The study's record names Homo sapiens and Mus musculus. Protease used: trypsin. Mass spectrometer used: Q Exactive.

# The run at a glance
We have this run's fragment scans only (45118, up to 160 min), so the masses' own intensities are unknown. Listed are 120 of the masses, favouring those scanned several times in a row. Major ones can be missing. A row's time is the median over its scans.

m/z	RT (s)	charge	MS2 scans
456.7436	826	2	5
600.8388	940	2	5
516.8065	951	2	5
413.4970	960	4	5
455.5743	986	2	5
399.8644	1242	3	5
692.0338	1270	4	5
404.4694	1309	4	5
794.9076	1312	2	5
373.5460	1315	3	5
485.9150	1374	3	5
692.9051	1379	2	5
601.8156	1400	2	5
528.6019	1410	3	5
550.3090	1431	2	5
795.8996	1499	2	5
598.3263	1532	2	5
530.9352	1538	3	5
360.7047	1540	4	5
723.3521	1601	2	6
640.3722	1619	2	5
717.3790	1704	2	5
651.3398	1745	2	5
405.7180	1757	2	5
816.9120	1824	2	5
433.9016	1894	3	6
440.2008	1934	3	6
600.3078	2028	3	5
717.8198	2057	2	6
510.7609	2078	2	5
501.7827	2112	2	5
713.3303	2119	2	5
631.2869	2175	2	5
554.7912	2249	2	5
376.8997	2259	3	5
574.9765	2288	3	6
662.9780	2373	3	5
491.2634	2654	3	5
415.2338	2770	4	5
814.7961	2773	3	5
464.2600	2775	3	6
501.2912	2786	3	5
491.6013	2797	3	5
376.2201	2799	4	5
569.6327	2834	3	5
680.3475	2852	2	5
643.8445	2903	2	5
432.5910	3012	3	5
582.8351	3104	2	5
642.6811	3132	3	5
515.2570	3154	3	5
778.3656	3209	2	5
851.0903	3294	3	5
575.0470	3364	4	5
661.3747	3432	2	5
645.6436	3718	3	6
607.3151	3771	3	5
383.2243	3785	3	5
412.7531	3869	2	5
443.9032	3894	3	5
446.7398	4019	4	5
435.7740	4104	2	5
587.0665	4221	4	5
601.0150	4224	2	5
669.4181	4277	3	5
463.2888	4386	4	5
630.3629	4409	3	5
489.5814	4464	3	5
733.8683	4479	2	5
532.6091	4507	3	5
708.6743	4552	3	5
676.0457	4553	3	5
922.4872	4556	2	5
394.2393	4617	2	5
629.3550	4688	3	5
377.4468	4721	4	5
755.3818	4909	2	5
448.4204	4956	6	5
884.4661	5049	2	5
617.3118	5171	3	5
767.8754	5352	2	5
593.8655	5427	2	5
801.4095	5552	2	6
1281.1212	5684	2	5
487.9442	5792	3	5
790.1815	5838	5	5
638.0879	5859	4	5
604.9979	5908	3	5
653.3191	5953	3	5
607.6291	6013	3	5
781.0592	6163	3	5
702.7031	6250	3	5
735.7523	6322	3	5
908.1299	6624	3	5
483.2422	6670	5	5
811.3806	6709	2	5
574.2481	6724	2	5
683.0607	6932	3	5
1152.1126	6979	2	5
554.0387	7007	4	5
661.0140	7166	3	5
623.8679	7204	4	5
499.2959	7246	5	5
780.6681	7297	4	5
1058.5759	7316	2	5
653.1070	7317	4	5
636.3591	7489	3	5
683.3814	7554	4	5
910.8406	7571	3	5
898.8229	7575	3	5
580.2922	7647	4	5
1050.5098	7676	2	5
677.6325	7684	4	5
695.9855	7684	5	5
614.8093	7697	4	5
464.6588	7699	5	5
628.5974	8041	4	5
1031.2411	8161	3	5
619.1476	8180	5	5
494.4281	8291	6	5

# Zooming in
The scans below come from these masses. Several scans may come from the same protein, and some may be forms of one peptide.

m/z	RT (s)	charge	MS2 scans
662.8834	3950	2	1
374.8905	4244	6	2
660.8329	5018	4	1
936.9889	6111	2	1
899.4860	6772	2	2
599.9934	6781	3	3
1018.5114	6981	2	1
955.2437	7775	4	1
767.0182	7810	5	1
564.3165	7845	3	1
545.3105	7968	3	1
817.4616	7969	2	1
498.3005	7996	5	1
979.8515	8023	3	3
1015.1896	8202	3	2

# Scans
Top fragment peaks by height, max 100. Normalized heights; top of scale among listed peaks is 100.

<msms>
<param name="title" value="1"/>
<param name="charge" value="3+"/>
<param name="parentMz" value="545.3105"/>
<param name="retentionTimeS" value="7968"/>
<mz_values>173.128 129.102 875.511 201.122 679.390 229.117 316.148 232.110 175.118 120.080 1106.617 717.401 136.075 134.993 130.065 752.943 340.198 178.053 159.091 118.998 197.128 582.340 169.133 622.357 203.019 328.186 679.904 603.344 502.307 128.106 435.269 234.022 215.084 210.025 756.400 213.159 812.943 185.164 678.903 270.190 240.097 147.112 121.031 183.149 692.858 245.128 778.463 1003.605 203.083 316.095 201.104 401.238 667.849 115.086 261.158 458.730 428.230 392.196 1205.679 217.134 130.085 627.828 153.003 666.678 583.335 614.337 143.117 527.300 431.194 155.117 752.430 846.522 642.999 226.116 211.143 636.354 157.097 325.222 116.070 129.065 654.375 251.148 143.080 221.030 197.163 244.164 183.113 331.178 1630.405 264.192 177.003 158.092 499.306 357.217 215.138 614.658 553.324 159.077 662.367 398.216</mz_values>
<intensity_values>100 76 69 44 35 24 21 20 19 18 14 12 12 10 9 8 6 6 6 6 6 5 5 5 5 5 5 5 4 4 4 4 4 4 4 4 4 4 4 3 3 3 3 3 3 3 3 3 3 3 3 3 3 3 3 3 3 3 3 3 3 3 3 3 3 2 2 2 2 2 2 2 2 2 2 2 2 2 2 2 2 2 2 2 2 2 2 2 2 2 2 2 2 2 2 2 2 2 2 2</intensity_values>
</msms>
Best candidate: SLDIVCKPVPFFLR
Certainty: 99%
Protein: Large ribosomal subunit protein uL15m (MRPL15, Q9P015)
Peak assignments: 173.128 a2; 875.511 y7; 201.122 b2; 679.390 y5; 229.117 internal-LD; 316.148 b3; 232.110 internal-CK; 175.118 y1; 120.080 imm F; 1106.617 y9; 717.401 y12++; 340.198 y5++; 197.128 internal-PV; 582.340 y4; 169.133 internal-PV-CO; 328.186 internal-DIV; 603.344 y10++; 502.307 y8++; 435.269 y3; 213.159 internal-IV; 185.164 internal-IV-CO; 270.190 y2-H2O; 245.128 internal-PF; 778.463 y6; 1003.605 y8; 203.083 internal-VC; 261.158 internal-FL; 428.230 internal-VCKP; 392.196 internal-PFF; 1205.679 y10; 217.134 internal-PF-CO; 431.194 internal-DIVC; 325.222 internal-KPV; 183.113 b2-H2O; 331.178 internal-VCK; 158.092 y1-NH3; 662.367 y5-NH3

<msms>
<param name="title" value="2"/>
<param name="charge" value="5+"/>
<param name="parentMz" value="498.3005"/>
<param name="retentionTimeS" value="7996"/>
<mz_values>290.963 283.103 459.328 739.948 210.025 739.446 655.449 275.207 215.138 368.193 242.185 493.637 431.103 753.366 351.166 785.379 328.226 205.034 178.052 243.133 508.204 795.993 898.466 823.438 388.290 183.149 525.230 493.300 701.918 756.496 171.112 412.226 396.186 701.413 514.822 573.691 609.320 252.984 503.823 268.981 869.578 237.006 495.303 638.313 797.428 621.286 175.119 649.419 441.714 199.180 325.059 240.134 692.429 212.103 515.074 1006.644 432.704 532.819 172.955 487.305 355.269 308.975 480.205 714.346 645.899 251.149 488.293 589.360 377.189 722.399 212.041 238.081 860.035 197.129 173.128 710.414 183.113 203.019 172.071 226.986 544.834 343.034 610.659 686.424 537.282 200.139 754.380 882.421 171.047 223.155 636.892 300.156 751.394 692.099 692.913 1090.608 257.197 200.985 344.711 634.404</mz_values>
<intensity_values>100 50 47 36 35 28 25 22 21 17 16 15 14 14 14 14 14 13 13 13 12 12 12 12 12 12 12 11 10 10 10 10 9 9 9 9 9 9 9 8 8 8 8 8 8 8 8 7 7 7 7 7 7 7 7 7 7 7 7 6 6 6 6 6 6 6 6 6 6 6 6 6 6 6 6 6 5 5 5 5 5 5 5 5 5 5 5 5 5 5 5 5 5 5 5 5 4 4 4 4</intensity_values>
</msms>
Best candidate: EGNLELLKIPNFLHLTPVAIKK
Certainty: 99%
Protein: Small ribosomal subunit protein mS35 (MRPS35, P82673)
Peak assignments: 283.103 b3-H2O; 459.328 y4; 739.948 y13++ isotope; 739.446 y13++; 655.449 y6; 275.207 y2; 493.637 y13+++ isotope; 328.226 y6++; 795.993 y14++; 388.290 y3; 525.230 b5-H2O; 493.300 y13+++; 756.496 y7; 396.186 b4-H2O; 573.691 y15+++; 503.823 y9++; 869.578 y8; 638.313 b6-H2O; 692.429 y18+++ isotope; 1006.644 y9; 355.269 internal-LLK; 722.399 internal-PNFLHL; 860.035 y15++; 751.394 b7-H2O; 692.099 y18+++; 1090.608 b10-NH3; 257.197 y2-H2O

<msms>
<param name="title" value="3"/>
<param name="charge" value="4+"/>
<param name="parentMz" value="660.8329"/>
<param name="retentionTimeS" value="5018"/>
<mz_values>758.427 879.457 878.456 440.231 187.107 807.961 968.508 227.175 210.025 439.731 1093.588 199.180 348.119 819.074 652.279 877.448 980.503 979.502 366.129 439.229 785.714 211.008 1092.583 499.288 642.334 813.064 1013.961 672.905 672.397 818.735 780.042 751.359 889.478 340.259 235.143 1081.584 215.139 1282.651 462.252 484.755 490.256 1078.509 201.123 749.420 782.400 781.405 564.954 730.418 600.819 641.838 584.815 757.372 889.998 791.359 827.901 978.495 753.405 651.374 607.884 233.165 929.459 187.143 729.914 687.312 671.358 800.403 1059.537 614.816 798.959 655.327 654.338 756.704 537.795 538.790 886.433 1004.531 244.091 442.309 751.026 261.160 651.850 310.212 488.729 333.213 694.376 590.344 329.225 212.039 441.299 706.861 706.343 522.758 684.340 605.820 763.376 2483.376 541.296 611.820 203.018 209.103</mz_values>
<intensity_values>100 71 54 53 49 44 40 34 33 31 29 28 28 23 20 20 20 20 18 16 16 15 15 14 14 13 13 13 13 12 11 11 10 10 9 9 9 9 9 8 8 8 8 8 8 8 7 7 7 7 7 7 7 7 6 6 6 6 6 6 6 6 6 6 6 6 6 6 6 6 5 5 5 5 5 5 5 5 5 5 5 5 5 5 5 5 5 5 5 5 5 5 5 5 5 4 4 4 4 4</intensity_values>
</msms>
Best candidate: SVVSLKNEEENENSISQYKESVK
Certainty: 99%
Protein: Small ribosomal subunit protein mS35 (MRPS35, P82673)
Peak assignments: 187.107 b2; 968.508 y8; 819.074 y21+++ isotope; 785.714 y20+++; 1013.961 y17++; 818.735 y21+++; 1081.584 y9; 1282.651 y11; 462.252 y4; 484.755 y8++; 641.838 y11++; 584.815 y10++; 827.901 y14++; 753.405 y6; 756.704 y19+++; 333.213 y3; 590.344 y5; 706.343 y12++; 763.376 y13++; 541.296 y9++

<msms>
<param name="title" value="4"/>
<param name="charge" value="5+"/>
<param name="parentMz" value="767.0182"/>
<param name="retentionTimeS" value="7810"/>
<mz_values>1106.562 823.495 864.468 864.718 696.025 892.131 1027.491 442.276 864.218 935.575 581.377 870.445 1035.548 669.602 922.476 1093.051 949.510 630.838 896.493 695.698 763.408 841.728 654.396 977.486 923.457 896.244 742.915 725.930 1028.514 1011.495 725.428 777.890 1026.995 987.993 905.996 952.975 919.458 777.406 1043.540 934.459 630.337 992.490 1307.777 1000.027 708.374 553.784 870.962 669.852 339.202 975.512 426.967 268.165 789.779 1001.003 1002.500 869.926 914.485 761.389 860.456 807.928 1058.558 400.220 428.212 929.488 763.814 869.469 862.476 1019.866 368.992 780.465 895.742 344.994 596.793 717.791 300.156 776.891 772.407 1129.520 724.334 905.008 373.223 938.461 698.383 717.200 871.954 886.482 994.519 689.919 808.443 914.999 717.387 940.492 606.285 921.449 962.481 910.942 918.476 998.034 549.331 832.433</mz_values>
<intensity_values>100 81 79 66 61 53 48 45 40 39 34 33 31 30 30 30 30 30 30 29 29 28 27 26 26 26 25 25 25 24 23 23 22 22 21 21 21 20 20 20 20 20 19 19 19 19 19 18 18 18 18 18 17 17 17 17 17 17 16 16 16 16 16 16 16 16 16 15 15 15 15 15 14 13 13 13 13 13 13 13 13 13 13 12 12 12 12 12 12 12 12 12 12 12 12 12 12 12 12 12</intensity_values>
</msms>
Best candidate: ALPPRTEKMAVDQDWPSVYPVAAPFKPSAVPLPVR selected as M+1
Certainty: 65%
Protein: Small ribosomal subunit protein mS35 (MRPS35, P82673), if the peptide is right
Peak assignments: 823.495 y16++; 935.575 y9; 581.377 y5; 1093.051 b19++; 763.408 p-NH3^5; 654.396 y12++; 725.930 y14++ isotope; 1011.495 b18++; 725.428 y14++; 952.975 b17-H2O++; 1307.777 y12; 1002.500 b18-H2O++; 869.926 b15++; 761.389 b20+++; 776.891 b14++; 905.008 y17++; 689.919 y13++; 918.476 b16++; 549.331 y16+++

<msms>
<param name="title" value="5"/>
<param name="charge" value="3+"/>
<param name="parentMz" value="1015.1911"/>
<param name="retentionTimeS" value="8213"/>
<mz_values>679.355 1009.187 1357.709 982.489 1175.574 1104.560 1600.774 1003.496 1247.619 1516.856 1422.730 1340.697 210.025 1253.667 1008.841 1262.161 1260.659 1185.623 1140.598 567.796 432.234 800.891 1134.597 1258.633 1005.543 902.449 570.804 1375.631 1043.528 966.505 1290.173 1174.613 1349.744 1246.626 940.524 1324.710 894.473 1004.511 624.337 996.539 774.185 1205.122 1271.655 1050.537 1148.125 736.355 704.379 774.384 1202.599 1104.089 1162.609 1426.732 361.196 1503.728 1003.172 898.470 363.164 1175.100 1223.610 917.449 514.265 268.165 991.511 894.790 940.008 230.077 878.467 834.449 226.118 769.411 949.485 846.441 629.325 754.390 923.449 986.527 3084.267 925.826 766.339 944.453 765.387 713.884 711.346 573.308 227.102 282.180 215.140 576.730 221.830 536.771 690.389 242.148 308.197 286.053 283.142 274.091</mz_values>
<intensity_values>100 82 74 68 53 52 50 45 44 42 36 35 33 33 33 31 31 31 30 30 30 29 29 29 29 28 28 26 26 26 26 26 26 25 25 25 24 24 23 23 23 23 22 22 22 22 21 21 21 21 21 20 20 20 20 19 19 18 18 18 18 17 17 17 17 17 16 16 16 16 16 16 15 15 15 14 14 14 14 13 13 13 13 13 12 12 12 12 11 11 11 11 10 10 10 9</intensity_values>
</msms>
Best candidate: EEAARTQQLLLATLQEAATTQENVAWR selected as M+2
Certainty: 80%
Also possible: EEAARTQQLLLATLQ(+0.98)EAATTQENVAWR selected as M+1, probability 15%
Protein: Ubiquinol-cytochrome-c reductase complex assembly factor 3 (UQCC3, Q6UW78)
Peak assignments (first sequence): 1175.574 y10; 1104.560 y9; 1003.496 y8; 1247.619 b23-NH3++; 1253.667 b11; 1008.841 p-NH3+++; 1140.598 b10; 432.234 y3; 1134.597 b21++; 902.449 y7; 570.804 b10++; 1246.626 y11; 1324.710 b12; 704.379 b13-H2O++; 774.384 y6; 361.196 y2; 1503.728 y13; 898.470 b16++; 514.265 b9++

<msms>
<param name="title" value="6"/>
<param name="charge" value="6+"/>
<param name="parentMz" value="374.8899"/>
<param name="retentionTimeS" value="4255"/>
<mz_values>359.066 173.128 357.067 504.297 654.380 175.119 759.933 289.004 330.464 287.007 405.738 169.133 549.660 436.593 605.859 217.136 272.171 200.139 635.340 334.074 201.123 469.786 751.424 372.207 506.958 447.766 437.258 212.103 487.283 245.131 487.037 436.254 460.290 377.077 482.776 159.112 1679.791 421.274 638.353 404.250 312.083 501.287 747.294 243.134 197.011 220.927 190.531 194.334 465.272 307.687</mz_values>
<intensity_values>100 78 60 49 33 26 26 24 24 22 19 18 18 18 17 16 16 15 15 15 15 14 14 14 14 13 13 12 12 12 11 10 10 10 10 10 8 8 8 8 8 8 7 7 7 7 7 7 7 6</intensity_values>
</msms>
Best candidate: VSLANLKPNPGSKKPERRPR
Certainty: 90%
Protein: Large ribosomal subunit protein uL15m (MRPL15, Q9P015)
Peak assignments: 654.380 y11++; 175.119 y1; 759.933 y13++; 405.738 y6++; 549.660 y14+++; 436.593 y11+++; 605.859 y10++; 272.171 y2; 469.786 y7++; 751.424 y13-NH3++; 506.958 y13+++; 436.254 b13+++; 159.112 a2

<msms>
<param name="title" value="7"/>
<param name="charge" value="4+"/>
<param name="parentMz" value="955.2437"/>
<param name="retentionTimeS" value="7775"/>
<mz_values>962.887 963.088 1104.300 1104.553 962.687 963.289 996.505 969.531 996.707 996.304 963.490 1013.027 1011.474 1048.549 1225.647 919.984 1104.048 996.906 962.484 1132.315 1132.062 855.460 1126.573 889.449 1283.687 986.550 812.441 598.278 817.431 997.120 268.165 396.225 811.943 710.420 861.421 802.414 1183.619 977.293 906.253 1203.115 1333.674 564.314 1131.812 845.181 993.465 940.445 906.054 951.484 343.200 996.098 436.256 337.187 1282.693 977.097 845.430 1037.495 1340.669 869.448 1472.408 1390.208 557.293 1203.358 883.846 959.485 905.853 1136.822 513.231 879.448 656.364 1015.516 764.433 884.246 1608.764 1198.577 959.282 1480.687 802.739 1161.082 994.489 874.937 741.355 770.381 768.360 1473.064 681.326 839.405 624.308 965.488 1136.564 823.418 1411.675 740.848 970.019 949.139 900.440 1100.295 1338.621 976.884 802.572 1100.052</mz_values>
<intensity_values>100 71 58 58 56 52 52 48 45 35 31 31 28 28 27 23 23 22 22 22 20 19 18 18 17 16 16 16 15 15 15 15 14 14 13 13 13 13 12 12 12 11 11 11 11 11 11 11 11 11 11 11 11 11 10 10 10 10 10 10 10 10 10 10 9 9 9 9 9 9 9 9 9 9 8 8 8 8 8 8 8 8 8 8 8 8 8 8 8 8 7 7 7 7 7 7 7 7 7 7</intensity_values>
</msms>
Best candidate: AVPTWASVQVVDDPGSLASVESPGTPKETPIEREIR
Certainty: 90%
Protein: Mitotic interactor and substrate of PLK1 (MISP, Q8IVT2)
Peak assignments: 1013.027 y18++; 1048.549 y19++; 1225.647 y23++; 919.984 y16++; 855.460 y15++; 812.441 y14++ isotope; 817.431 y23+++; 268.165 b3; 811.943 y14++; 1340.669 y25++; 1390.208 y26++

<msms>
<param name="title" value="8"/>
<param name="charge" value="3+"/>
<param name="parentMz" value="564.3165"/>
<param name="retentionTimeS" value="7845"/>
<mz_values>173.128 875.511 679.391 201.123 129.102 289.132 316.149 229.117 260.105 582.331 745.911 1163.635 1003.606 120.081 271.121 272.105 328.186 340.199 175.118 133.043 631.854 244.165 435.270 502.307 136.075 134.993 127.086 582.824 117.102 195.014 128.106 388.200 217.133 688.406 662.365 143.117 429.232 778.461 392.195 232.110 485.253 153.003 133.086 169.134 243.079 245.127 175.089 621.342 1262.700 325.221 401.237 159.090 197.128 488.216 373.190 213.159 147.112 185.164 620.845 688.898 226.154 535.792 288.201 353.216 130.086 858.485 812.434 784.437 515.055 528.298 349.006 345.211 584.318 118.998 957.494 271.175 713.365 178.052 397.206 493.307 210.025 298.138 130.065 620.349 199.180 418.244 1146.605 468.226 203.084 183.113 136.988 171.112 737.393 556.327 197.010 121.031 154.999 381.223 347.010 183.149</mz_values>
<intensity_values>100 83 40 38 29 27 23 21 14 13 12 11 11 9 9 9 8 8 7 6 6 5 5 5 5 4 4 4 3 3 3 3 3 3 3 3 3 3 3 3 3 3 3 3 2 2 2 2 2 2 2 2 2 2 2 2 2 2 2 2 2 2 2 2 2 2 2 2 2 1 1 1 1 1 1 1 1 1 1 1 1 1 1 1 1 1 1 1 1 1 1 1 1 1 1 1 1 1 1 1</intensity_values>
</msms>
Compared with scan 1, this peptide measures about 57.02 Da heavier. Recurring here: scan 1's y1, y3, y5, y5++, y6, y7, y8 and y8++. Moved by the same mass, divided by the ion's charge: that scan's y9 to 1163.635, y10 to 1262.700, y10++ to 631.854, y12++ to 745.911.
Best candidate: SLDIVC(+57.02)KPVPFFLR
Certainty: 99%
Protein: Large ribosomal subunit protein uL15m (MRPL15, Q9P015)
Peak assignments: 173.128 a2; 875.511 y7; 679.391 y5; 201.123 b2; 289.132 internal-C(+57.02)K; 316.149 b3; 229.117 internal-LD; 260.105 internal-VC(+57.02); 745.911 y12++; 1163.635 y9; 1003.606 y8; 120.081 imm F; 328.186 internal-DIV; 340.199 y5++; 175.118 y1; 133.043 imm C(cam); 631.854 y10++; 435.270 y3; 502.307 y8++; 388.200 internal-VC(+57.02)K; 217.133 internal-PF-CO; 662.365 y5-NH3; 429.232 b4; 778.461 y6; 392.195 internal-PFF; 232.110 internal-VC(+57.02)-CO; 485.253 internal-VC(+57.02)KP; 169.134 internal-PV-CO; 245.127 internal-PF; 1262.700 y10; 325.221 internal-KPV; 401.237 a4; 197.128 internal-PV; 488.216 internal-DIVC(+57.02); 373.190 internal-IVC(+57.02); 213.159 internal-IV; 185.164 internal-IV-CO; 226.154 internal-KP; 288.201 y2; 858.485 y7-NH3; 528.298 b5; 271.175 y2-NH3; 298.138 b3-H2O; 418.244 y3-NH3; 1146.605 y9-NH3; 183.113 b2-H2O; 737.393 y12-NH3++; 381.223 y6-NH3++

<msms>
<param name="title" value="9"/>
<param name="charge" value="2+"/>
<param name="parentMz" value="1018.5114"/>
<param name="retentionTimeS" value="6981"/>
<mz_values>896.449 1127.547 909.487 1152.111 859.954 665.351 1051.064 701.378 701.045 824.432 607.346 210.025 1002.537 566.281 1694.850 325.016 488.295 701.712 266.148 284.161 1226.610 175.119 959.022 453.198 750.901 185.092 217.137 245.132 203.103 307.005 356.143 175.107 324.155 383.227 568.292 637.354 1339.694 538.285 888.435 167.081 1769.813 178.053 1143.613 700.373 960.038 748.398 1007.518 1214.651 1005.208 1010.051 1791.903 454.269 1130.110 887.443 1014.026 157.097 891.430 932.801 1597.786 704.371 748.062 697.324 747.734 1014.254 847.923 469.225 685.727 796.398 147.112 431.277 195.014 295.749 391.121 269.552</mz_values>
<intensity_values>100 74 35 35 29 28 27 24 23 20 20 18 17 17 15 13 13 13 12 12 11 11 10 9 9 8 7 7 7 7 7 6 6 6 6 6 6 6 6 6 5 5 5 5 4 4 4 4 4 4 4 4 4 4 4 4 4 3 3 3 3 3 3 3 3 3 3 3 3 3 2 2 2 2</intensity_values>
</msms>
Best candidate: MLPPEELVPYYTDAKNR
Certainty: 99%
Protein: Large ribosomal subunit protein uL15m (MRPL15, Q9P015)
Peak assignments: 896.449 y15++; 1127.547 y9; 909.487 b8; 665.351 internal-PPEELV; 566.281 internal-PPEEL; 1694.850 y14; 488.295 y4; 1226.610 y10; 175.119 y1; 453.198 internal-PPEE; 217.137 a2; 245.132 b2; 356.143 internal-PEE; 324.155 internal-PPE; 1339.694 y11; 1791.903 y15; 887.443 y15-H2O++; 1597.786 y13; 704.371 y6; 697.324 b6; 847.923 y14++

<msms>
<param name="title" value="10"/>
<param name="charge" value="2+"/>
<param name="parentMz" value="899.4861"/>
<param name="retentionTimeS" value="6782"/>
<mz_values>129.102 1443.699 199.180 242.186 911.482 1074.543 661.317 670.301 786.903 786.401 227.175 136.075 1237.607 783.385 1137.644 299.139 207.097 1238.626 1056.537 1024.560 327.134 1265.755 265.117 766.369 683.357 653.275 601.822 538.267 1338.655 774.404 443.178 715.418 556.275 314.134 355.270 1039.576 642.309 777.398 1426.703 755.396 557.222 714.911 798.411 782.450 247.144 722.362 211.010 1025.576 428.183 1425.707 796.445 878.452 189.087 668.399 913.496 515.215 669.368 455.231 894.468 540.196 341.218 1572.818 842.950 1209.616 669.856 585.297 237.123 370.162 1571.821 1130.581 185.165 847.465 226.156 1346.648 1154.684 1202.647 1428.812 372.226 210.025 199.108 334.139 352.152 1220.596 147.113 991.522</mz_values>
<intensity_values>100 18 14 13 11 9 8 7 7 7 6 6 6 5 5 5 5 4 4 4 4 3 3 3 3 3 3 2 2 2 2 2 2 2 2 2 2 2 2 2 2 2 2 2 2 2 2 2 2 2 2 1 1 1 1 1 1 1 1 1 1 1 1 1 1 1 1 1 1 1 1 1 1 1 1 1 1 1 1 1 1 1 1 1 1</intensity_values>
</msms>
Best candidate: ILKPTDENLLKYYTS
Certainty: 99%
Protein: Large ribosomal subunit protein uL15m (MRPL15, Q9P015)
Peak assignments: 1443.699 y12; 199.180 a2; 911.482 b8; 661.317 y5; 670.301 internal-PTDENL; 786.903 y13++ isotope; 786.401 y13++; 227.175 b2; 136.075 imm Y; 1137.644 b10; 207.097 y2; 1024.560 b9; 1265.755 b11; 774.404 y6; 443.178 internal-PTDE; 715.418 b12++ isotope; 556.275 internal-KYYT; 314.134 internal-PTD; 355.270 b3; 777.398 y13-H2O++; 1426.703 y12-H2O isotope; 557.222 internal-PTDEN; 714.911 b12++; 722.362 y12++; 428.183 internal-YYT; 1425.707 y12-H2O; 796.445 b13++; 189.087 y2-H2O; 668.399 b6; 515.215 y4-H2O; 455.231 internal-KYY; 894.468 b8-NH3; 341.218 internal-NLL; 1572.818 y13 isotope; 842.950 y14++; 370.162 y3; 1571.821 y13; 1130.581 y9; 1346.648 y11; 1428.812 b12; 352.152 y3-H2O

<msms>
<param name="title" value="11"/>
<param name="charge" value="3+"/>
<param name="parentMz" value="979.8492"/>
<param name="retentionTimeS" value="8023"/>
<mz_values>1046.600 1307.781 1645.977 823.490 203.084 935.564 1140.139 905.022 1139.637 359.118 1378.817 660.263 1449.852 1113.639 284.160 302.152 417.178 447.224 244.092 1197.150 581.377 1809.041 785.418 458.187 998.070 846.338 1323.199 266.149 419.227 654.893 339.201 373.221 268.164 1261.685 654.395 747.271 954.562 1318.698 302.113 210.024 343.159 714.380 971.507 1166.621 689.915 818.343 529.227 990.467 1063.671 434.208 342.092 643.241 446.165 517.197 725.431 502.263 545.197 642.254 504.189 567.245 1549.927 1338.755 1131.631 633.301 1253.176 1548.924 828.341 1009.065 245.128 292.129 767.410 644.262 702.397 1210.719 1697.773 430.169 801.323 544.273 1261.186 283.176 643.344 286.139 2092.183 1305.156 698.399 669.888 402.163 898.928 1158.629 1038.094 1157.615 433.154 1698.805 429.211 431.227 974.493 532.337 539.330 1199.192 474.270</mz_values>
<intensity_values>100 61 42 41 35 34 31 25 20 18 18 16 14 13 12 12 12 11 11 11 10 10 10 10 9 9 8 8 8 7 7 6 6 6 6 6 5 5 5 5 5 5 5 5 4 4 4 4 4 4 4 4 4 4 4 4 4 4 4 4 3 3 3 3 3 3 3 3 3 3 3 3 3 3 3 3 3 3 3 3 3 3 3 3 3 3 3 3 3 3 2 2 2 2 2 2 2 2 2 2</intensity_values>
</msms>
Best candidate: MAVDQDWPSVYPVAAPFKPSAVPLPVR
Certainty: 99%
Protein: Small ribosomal subunit protein mS35 (MRPS35, P82673)
Peak assignments: 1046.600 y20++; 1307.781 y12; 1645.977 y16; 823.490 y16++; 203.084 b2; 935.564 y9; 1140.139 y21++ isotope; 905.022 y17++; 1139.637 y21++; 359.118 internal-DQD; 1378.817 y13; 660.263 b6; 1449.852 y14; 284.160 internal-PSV; 302.152 b3; 417.178 b4; 447.224 internal-PSVY; 244.092 internal-DQ; 1197.150 y22++; 581.377 y5; 1809.041 y17; 458.187 internal-VDQD; 998.070 y19++; 846.338 b7; 266.149 internal-PSV-H2O; 654.893 y12++ isotope; 339.201 internal-PVAA; 373.221 internal-PFK; 268.164 internal-PVA; 1261.685 y23++ isotope; 654.395 y12++; 954.562 y18++; 1318.698 y24++; 302.113 internal-DW; 343.159 internal-VDQ; 689.915 y13++; 818.343 a7; 1063.671 y10; 643.241 b6-NH3; 725.431 y14++; 545.197 internal-DQDW; 642.254 b6-H2O; 1549.927 y15 isotope; 1548.924 y15; 828.341 b7-H2O; 245.128 internal-PF; 1210.719 y11; 430.169 internal-QDW; 544.273 internal-PSVYP; 1261.186 y23++; 643.344 internal-PSVYPV; 286.139 internal-AVD; 2092.183 y20; 1038.094 y20-NH3++; 431.227 internal-YPVA; 532.337 y10++

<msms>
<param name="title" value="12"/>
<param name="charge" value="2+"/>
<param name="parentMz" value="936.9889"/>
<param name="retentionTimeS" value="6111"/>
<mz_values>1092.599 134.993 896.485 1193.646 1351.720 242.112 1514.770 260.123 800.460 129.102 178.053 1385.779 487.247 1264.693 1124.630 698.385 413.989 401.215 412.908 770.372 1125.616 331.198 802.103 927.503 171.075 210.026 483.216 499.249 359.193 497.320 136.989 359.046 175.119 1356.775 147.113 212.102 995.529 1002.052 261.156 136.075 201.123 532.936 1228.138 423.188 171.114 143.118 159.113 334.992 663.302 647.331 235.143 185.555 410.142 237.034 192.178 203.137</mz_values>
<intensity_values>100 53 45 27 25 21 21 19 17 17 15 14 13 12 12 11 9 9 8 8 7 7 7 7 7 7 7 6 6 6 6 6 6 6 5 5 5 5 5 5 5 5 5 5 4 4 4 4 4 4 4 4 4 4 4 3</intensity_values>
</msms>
Best candidate: STAVYSATPVPTPSLPER
Certainty: 99%
Protein: Small ribosomal subunit protein mS35 (MRPS35, P82673)
Peak assignments: 1092.599 y10; 896.485 y8; 1193.646 y11; 1351.720 y13; 242.112 b3-H2O; 1514.770 y14; 260.123 b3; 1264.693 y12; 698.385 y6; 401.215 y3; 331.198 a4; 171.075 b2-H2O; 359.193 b4; 175.119 y1; 136.075 imm Y; 201.123 internal-SL; 423.188 internal-YSAT; 171.114 internal-AV; 143.118 internal-AV-CO

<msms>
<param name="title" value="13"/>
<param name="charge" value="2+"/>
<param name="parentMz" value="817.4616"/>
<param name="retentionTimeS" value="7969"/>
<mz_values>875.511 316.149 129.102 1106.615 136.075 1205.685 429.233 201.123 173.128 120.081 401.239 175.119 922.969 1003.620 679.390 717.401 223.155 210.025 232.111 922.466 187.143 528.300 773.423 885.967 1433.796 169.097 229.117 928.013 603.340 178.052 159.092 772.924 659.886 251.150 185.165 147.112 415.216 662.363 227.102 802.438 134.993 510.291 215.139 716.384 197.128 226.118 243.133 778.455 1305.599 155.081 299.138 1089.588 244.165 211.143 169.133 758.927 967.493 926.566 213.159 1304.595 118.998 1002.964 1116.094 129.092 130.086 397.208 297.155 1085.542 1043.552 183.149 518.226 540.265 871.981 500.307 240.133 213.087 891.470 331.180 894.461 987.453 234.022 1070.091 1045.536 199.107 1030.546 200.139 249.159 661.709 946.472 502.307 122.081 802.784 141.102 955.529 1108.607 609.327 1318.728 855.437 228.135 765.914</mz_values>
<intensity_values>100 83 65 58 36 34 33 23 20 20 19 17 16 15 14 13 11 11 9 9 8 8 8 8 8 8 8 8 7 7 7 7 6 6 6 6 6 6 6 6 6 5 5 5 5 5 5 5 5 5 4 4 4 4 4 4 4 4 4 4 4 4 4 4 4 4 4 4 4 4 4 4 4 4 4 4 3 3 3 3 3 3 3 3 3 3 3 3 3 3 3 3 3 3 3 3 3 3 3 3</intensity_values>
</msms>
Same neutral mass as scan 1, in a different charge state and at about the same time. Shared peaks include scan 1's y5, y6, y7, y8++, y9, y10, y10++ and y12++.
Best candidate: SLDIVCKPVPFFLR
Certainty: 99%
Protein: Large ribosomal subunit protein uL15m (MRPL15, Q9P015)
Peak assignments: 875.511 y7; 316.149 b3; 1106.615 y9; 1205.685 y10; 429.233 b4; 201.123 b2; 173.128 a2; 120.081 imm F; 401.239 a4; 175.119 y1; 679.390 y5; 717.401 y12++; 232.111 internal-CK; 528.300 b5; 1433.796 y12; 229.117 internal-LD; 603.340 y10++; 659.886 y11++; 185.165 internal-IV-CO; 662.363 y5-NH3; 510.291 b5-H2O; 197.128 internal-PV; 778.455 y6; 1089.588 y9-NH3; 169.133 internal-PV-CO; 213.159 internal-IV; 500.307 a5; 331.180 internal-VCK; 502.307 y8++; 955.529 b9

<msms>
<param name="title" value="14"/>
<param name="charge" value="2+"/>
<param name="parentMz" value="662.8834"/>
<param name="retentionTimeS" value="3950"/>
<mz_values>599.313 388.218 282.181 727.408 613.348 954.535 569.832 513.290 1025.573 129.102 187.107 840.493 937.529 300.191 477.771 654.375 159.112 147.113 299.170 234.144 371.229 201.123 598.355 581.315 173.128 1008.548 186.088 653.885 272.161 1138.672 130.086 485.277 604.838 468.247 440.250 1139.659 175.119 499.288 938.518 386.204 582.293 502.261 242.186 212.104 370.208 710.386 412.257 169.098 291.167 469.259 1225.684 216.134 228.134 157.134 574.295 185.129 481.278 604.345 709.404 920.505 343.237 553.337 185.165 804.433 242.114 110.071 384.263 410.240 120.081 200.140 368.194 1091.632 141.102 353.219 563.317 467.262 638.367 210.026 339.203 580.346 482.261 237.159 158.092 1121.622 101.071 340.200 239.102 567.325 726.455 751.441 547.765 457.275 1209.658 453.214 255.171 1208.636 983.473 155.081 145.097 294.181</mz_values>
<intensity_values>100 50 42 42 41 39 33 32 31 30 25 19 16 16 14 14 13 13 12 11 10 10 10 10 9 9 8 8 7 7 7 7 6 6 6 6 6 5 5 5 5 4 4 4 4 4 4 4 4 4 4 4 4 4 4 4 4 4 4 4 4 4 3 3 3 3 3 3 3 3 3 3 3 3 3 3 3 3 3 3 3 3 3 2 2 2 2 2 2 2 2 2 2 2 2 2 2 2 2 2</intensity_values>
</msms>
Best candidate: VSLANLKPNPGSK
Certainty: 99%
Protein: Large ribosomal subunit protein uL15m (MRPL15, Q9P015)
Peak assignments: 599.313 y6; 388.218 y4; 282.181 b3-H2O; 727.408 y7; 613.348 y12++; 954.535 y9; 569.832 y11++; 513.290 y10++; 1025.573 y10; 129.102 y1-H2O; 187.107 b2; 840.493 y8; 300.191 b3; 477.771 y9++; 654.375 p-NH3++; 159.112 a2; 147.113 y1; 299.170 internal-LAN; 234.144 y2; 371.229 b4; 201.123 internal-SL; 598.355 b6; 173.128 internal-SL-CO; 1008.548 y10-NH3; 186.088 internal-AN; 272.161 internal-SLA; 130.086 y1-NH3; 485.277 b5; 604.838 y12-NH3++; 468.247 b5-NH3; 386.204 internal-SLAN; 582.293 y6-NH3; 502.261 y5; 242.186 internal-LK; 212.104 internal-PN; 370.208 y4-H2O; 710.386 y7-NH3; 412.257 b8++; 169.098 b2-H2O; 291.167 y3; 469.259 y9-NH3++; 1225.684 y12; 216.134 y2-H2O; 228.134 internal-NL; 157.134 internal-LA-CO; 185.129 internal-LA; 604.345 y12-H2O++; 709.404 y7-H2O; 343.237 a4; 242.114 internal-PGS; 200.140 internal-NL-CO; 353.219 b4-H2O; 467.262 b5-H2O; 580.346 b6-H2O; 158.092 internal-AN-CO; 1121.622 y11-NH3; 340.200 internal-KPN; 726.455 b7; 457.275 a5; 155.081 internal-PG

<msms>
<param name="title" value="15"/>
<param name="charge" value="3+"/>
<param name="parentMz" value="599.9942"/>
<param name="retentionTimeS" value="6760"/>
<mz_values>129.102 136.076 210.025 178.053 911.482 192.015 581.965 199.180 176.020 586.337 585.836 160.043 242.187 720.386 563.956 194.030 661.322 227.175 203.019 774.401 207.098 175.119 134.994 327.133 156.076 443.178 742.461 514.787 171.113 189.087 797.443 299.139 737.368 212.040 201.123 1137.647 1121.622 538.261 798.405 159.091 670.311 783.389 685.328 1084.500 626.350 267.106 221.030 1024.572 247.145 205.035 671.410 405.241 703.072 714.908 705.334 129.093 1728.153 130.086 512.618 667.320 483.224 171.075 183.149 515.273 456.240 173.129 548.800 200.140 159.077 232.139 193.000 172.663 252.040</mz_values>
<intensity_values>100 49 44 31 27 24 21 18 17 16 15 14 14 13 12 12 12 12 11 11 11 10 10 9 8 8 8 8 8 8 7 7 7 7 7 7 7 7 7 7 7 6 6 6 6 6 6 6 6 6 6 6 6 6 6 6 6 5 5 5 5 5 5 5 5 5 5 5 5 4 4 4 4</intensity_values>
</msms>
The same neutral mass as scan 10, in a different charge state and at about the same time. The peaks in common include that scan's b2, b8, b9, b10, b12++, y2, y5 and y6.
Best candidate: ILKPTDENLLKYYTS
Certainty: 99%
Protein: Large ribosomal subunit protein uL15m (MRPL15, Q9P015)
Peak assignments: 136.076 imm Y; 911.482 b8; 199.180 a2; 661.322 y5; 227.175 b2; 774.401 y6; 207.098 y2; 443.178 internal-PTDE; 189.087 y2-H2O; 797.443 b7; 1137.647 b10; 1024.572 b9; 714.908 b12++; 456.240 b8++

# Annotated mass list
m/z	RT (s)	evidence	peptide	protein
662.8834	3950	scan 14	VSLANLKPNPGSK	MRPL15
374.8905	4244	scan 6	VSLANLKPNPGSKKPERRPR	MRPL15
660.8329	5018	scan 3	SVVSLKNEEENENSISQYKESVK	MRPS35
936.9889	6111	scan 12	STAVYSATPVPTPSLPER	MRPS35
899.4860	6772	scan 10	ILKPTDENLLKYYTS	MRPL15
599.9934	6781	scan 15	ILKPTDENLLKYYTS	MRPL15
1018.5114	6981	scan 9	MLPPEELVPYYTDAKNR	MRPL15
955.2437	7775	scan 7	AVPTWASVQVVDDPGSLASVESPGTPKETPIEREIR	MISP
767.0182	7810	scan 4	ALPPRTEKMAVDQDWPSVYPVAAPFKPSAVPLPVR selected as M+1 (uncertain)	MRPS35, if the peptide is right
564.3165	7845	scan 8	SLDIVC(+57.02)KPVPFFLR	MRPL15
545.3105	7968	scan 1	SLDIVCKPVPFFLR	MRPL15
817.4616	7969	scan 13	SLDIVCKPVPFFLR	MRPL15
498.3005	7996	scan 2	EGNLELLKIPNFLHLTPVAIKK	MRPS35
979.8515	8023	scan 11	MAVDQDWPSVYPVAAPFKPSAVPLPVR	MRPS35
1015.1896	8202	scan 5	EEAARTQQLLLATLQEAATTQENVAWR selected as M+2 (uncertain)	UQCC3

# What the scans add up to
- Scans 1, 6, 8, 9, 10, 13, 14 and 15: 5 peptides of Large ribosomal subunit protein uL15m (MRPL15, Q9P015). These scans cover residues 22-41, 183-196, 204-220 and 282-296 of its 296 residues.
- Scans 2, 3, 11 and 12: 4 peptides of Small ribosomal subunit protein mS35 (MRPS35, P82673). These scans cover residues 23-40, 60-86, 100-121 and 295-317 of its 323 residues. Scan 4 may belong here too.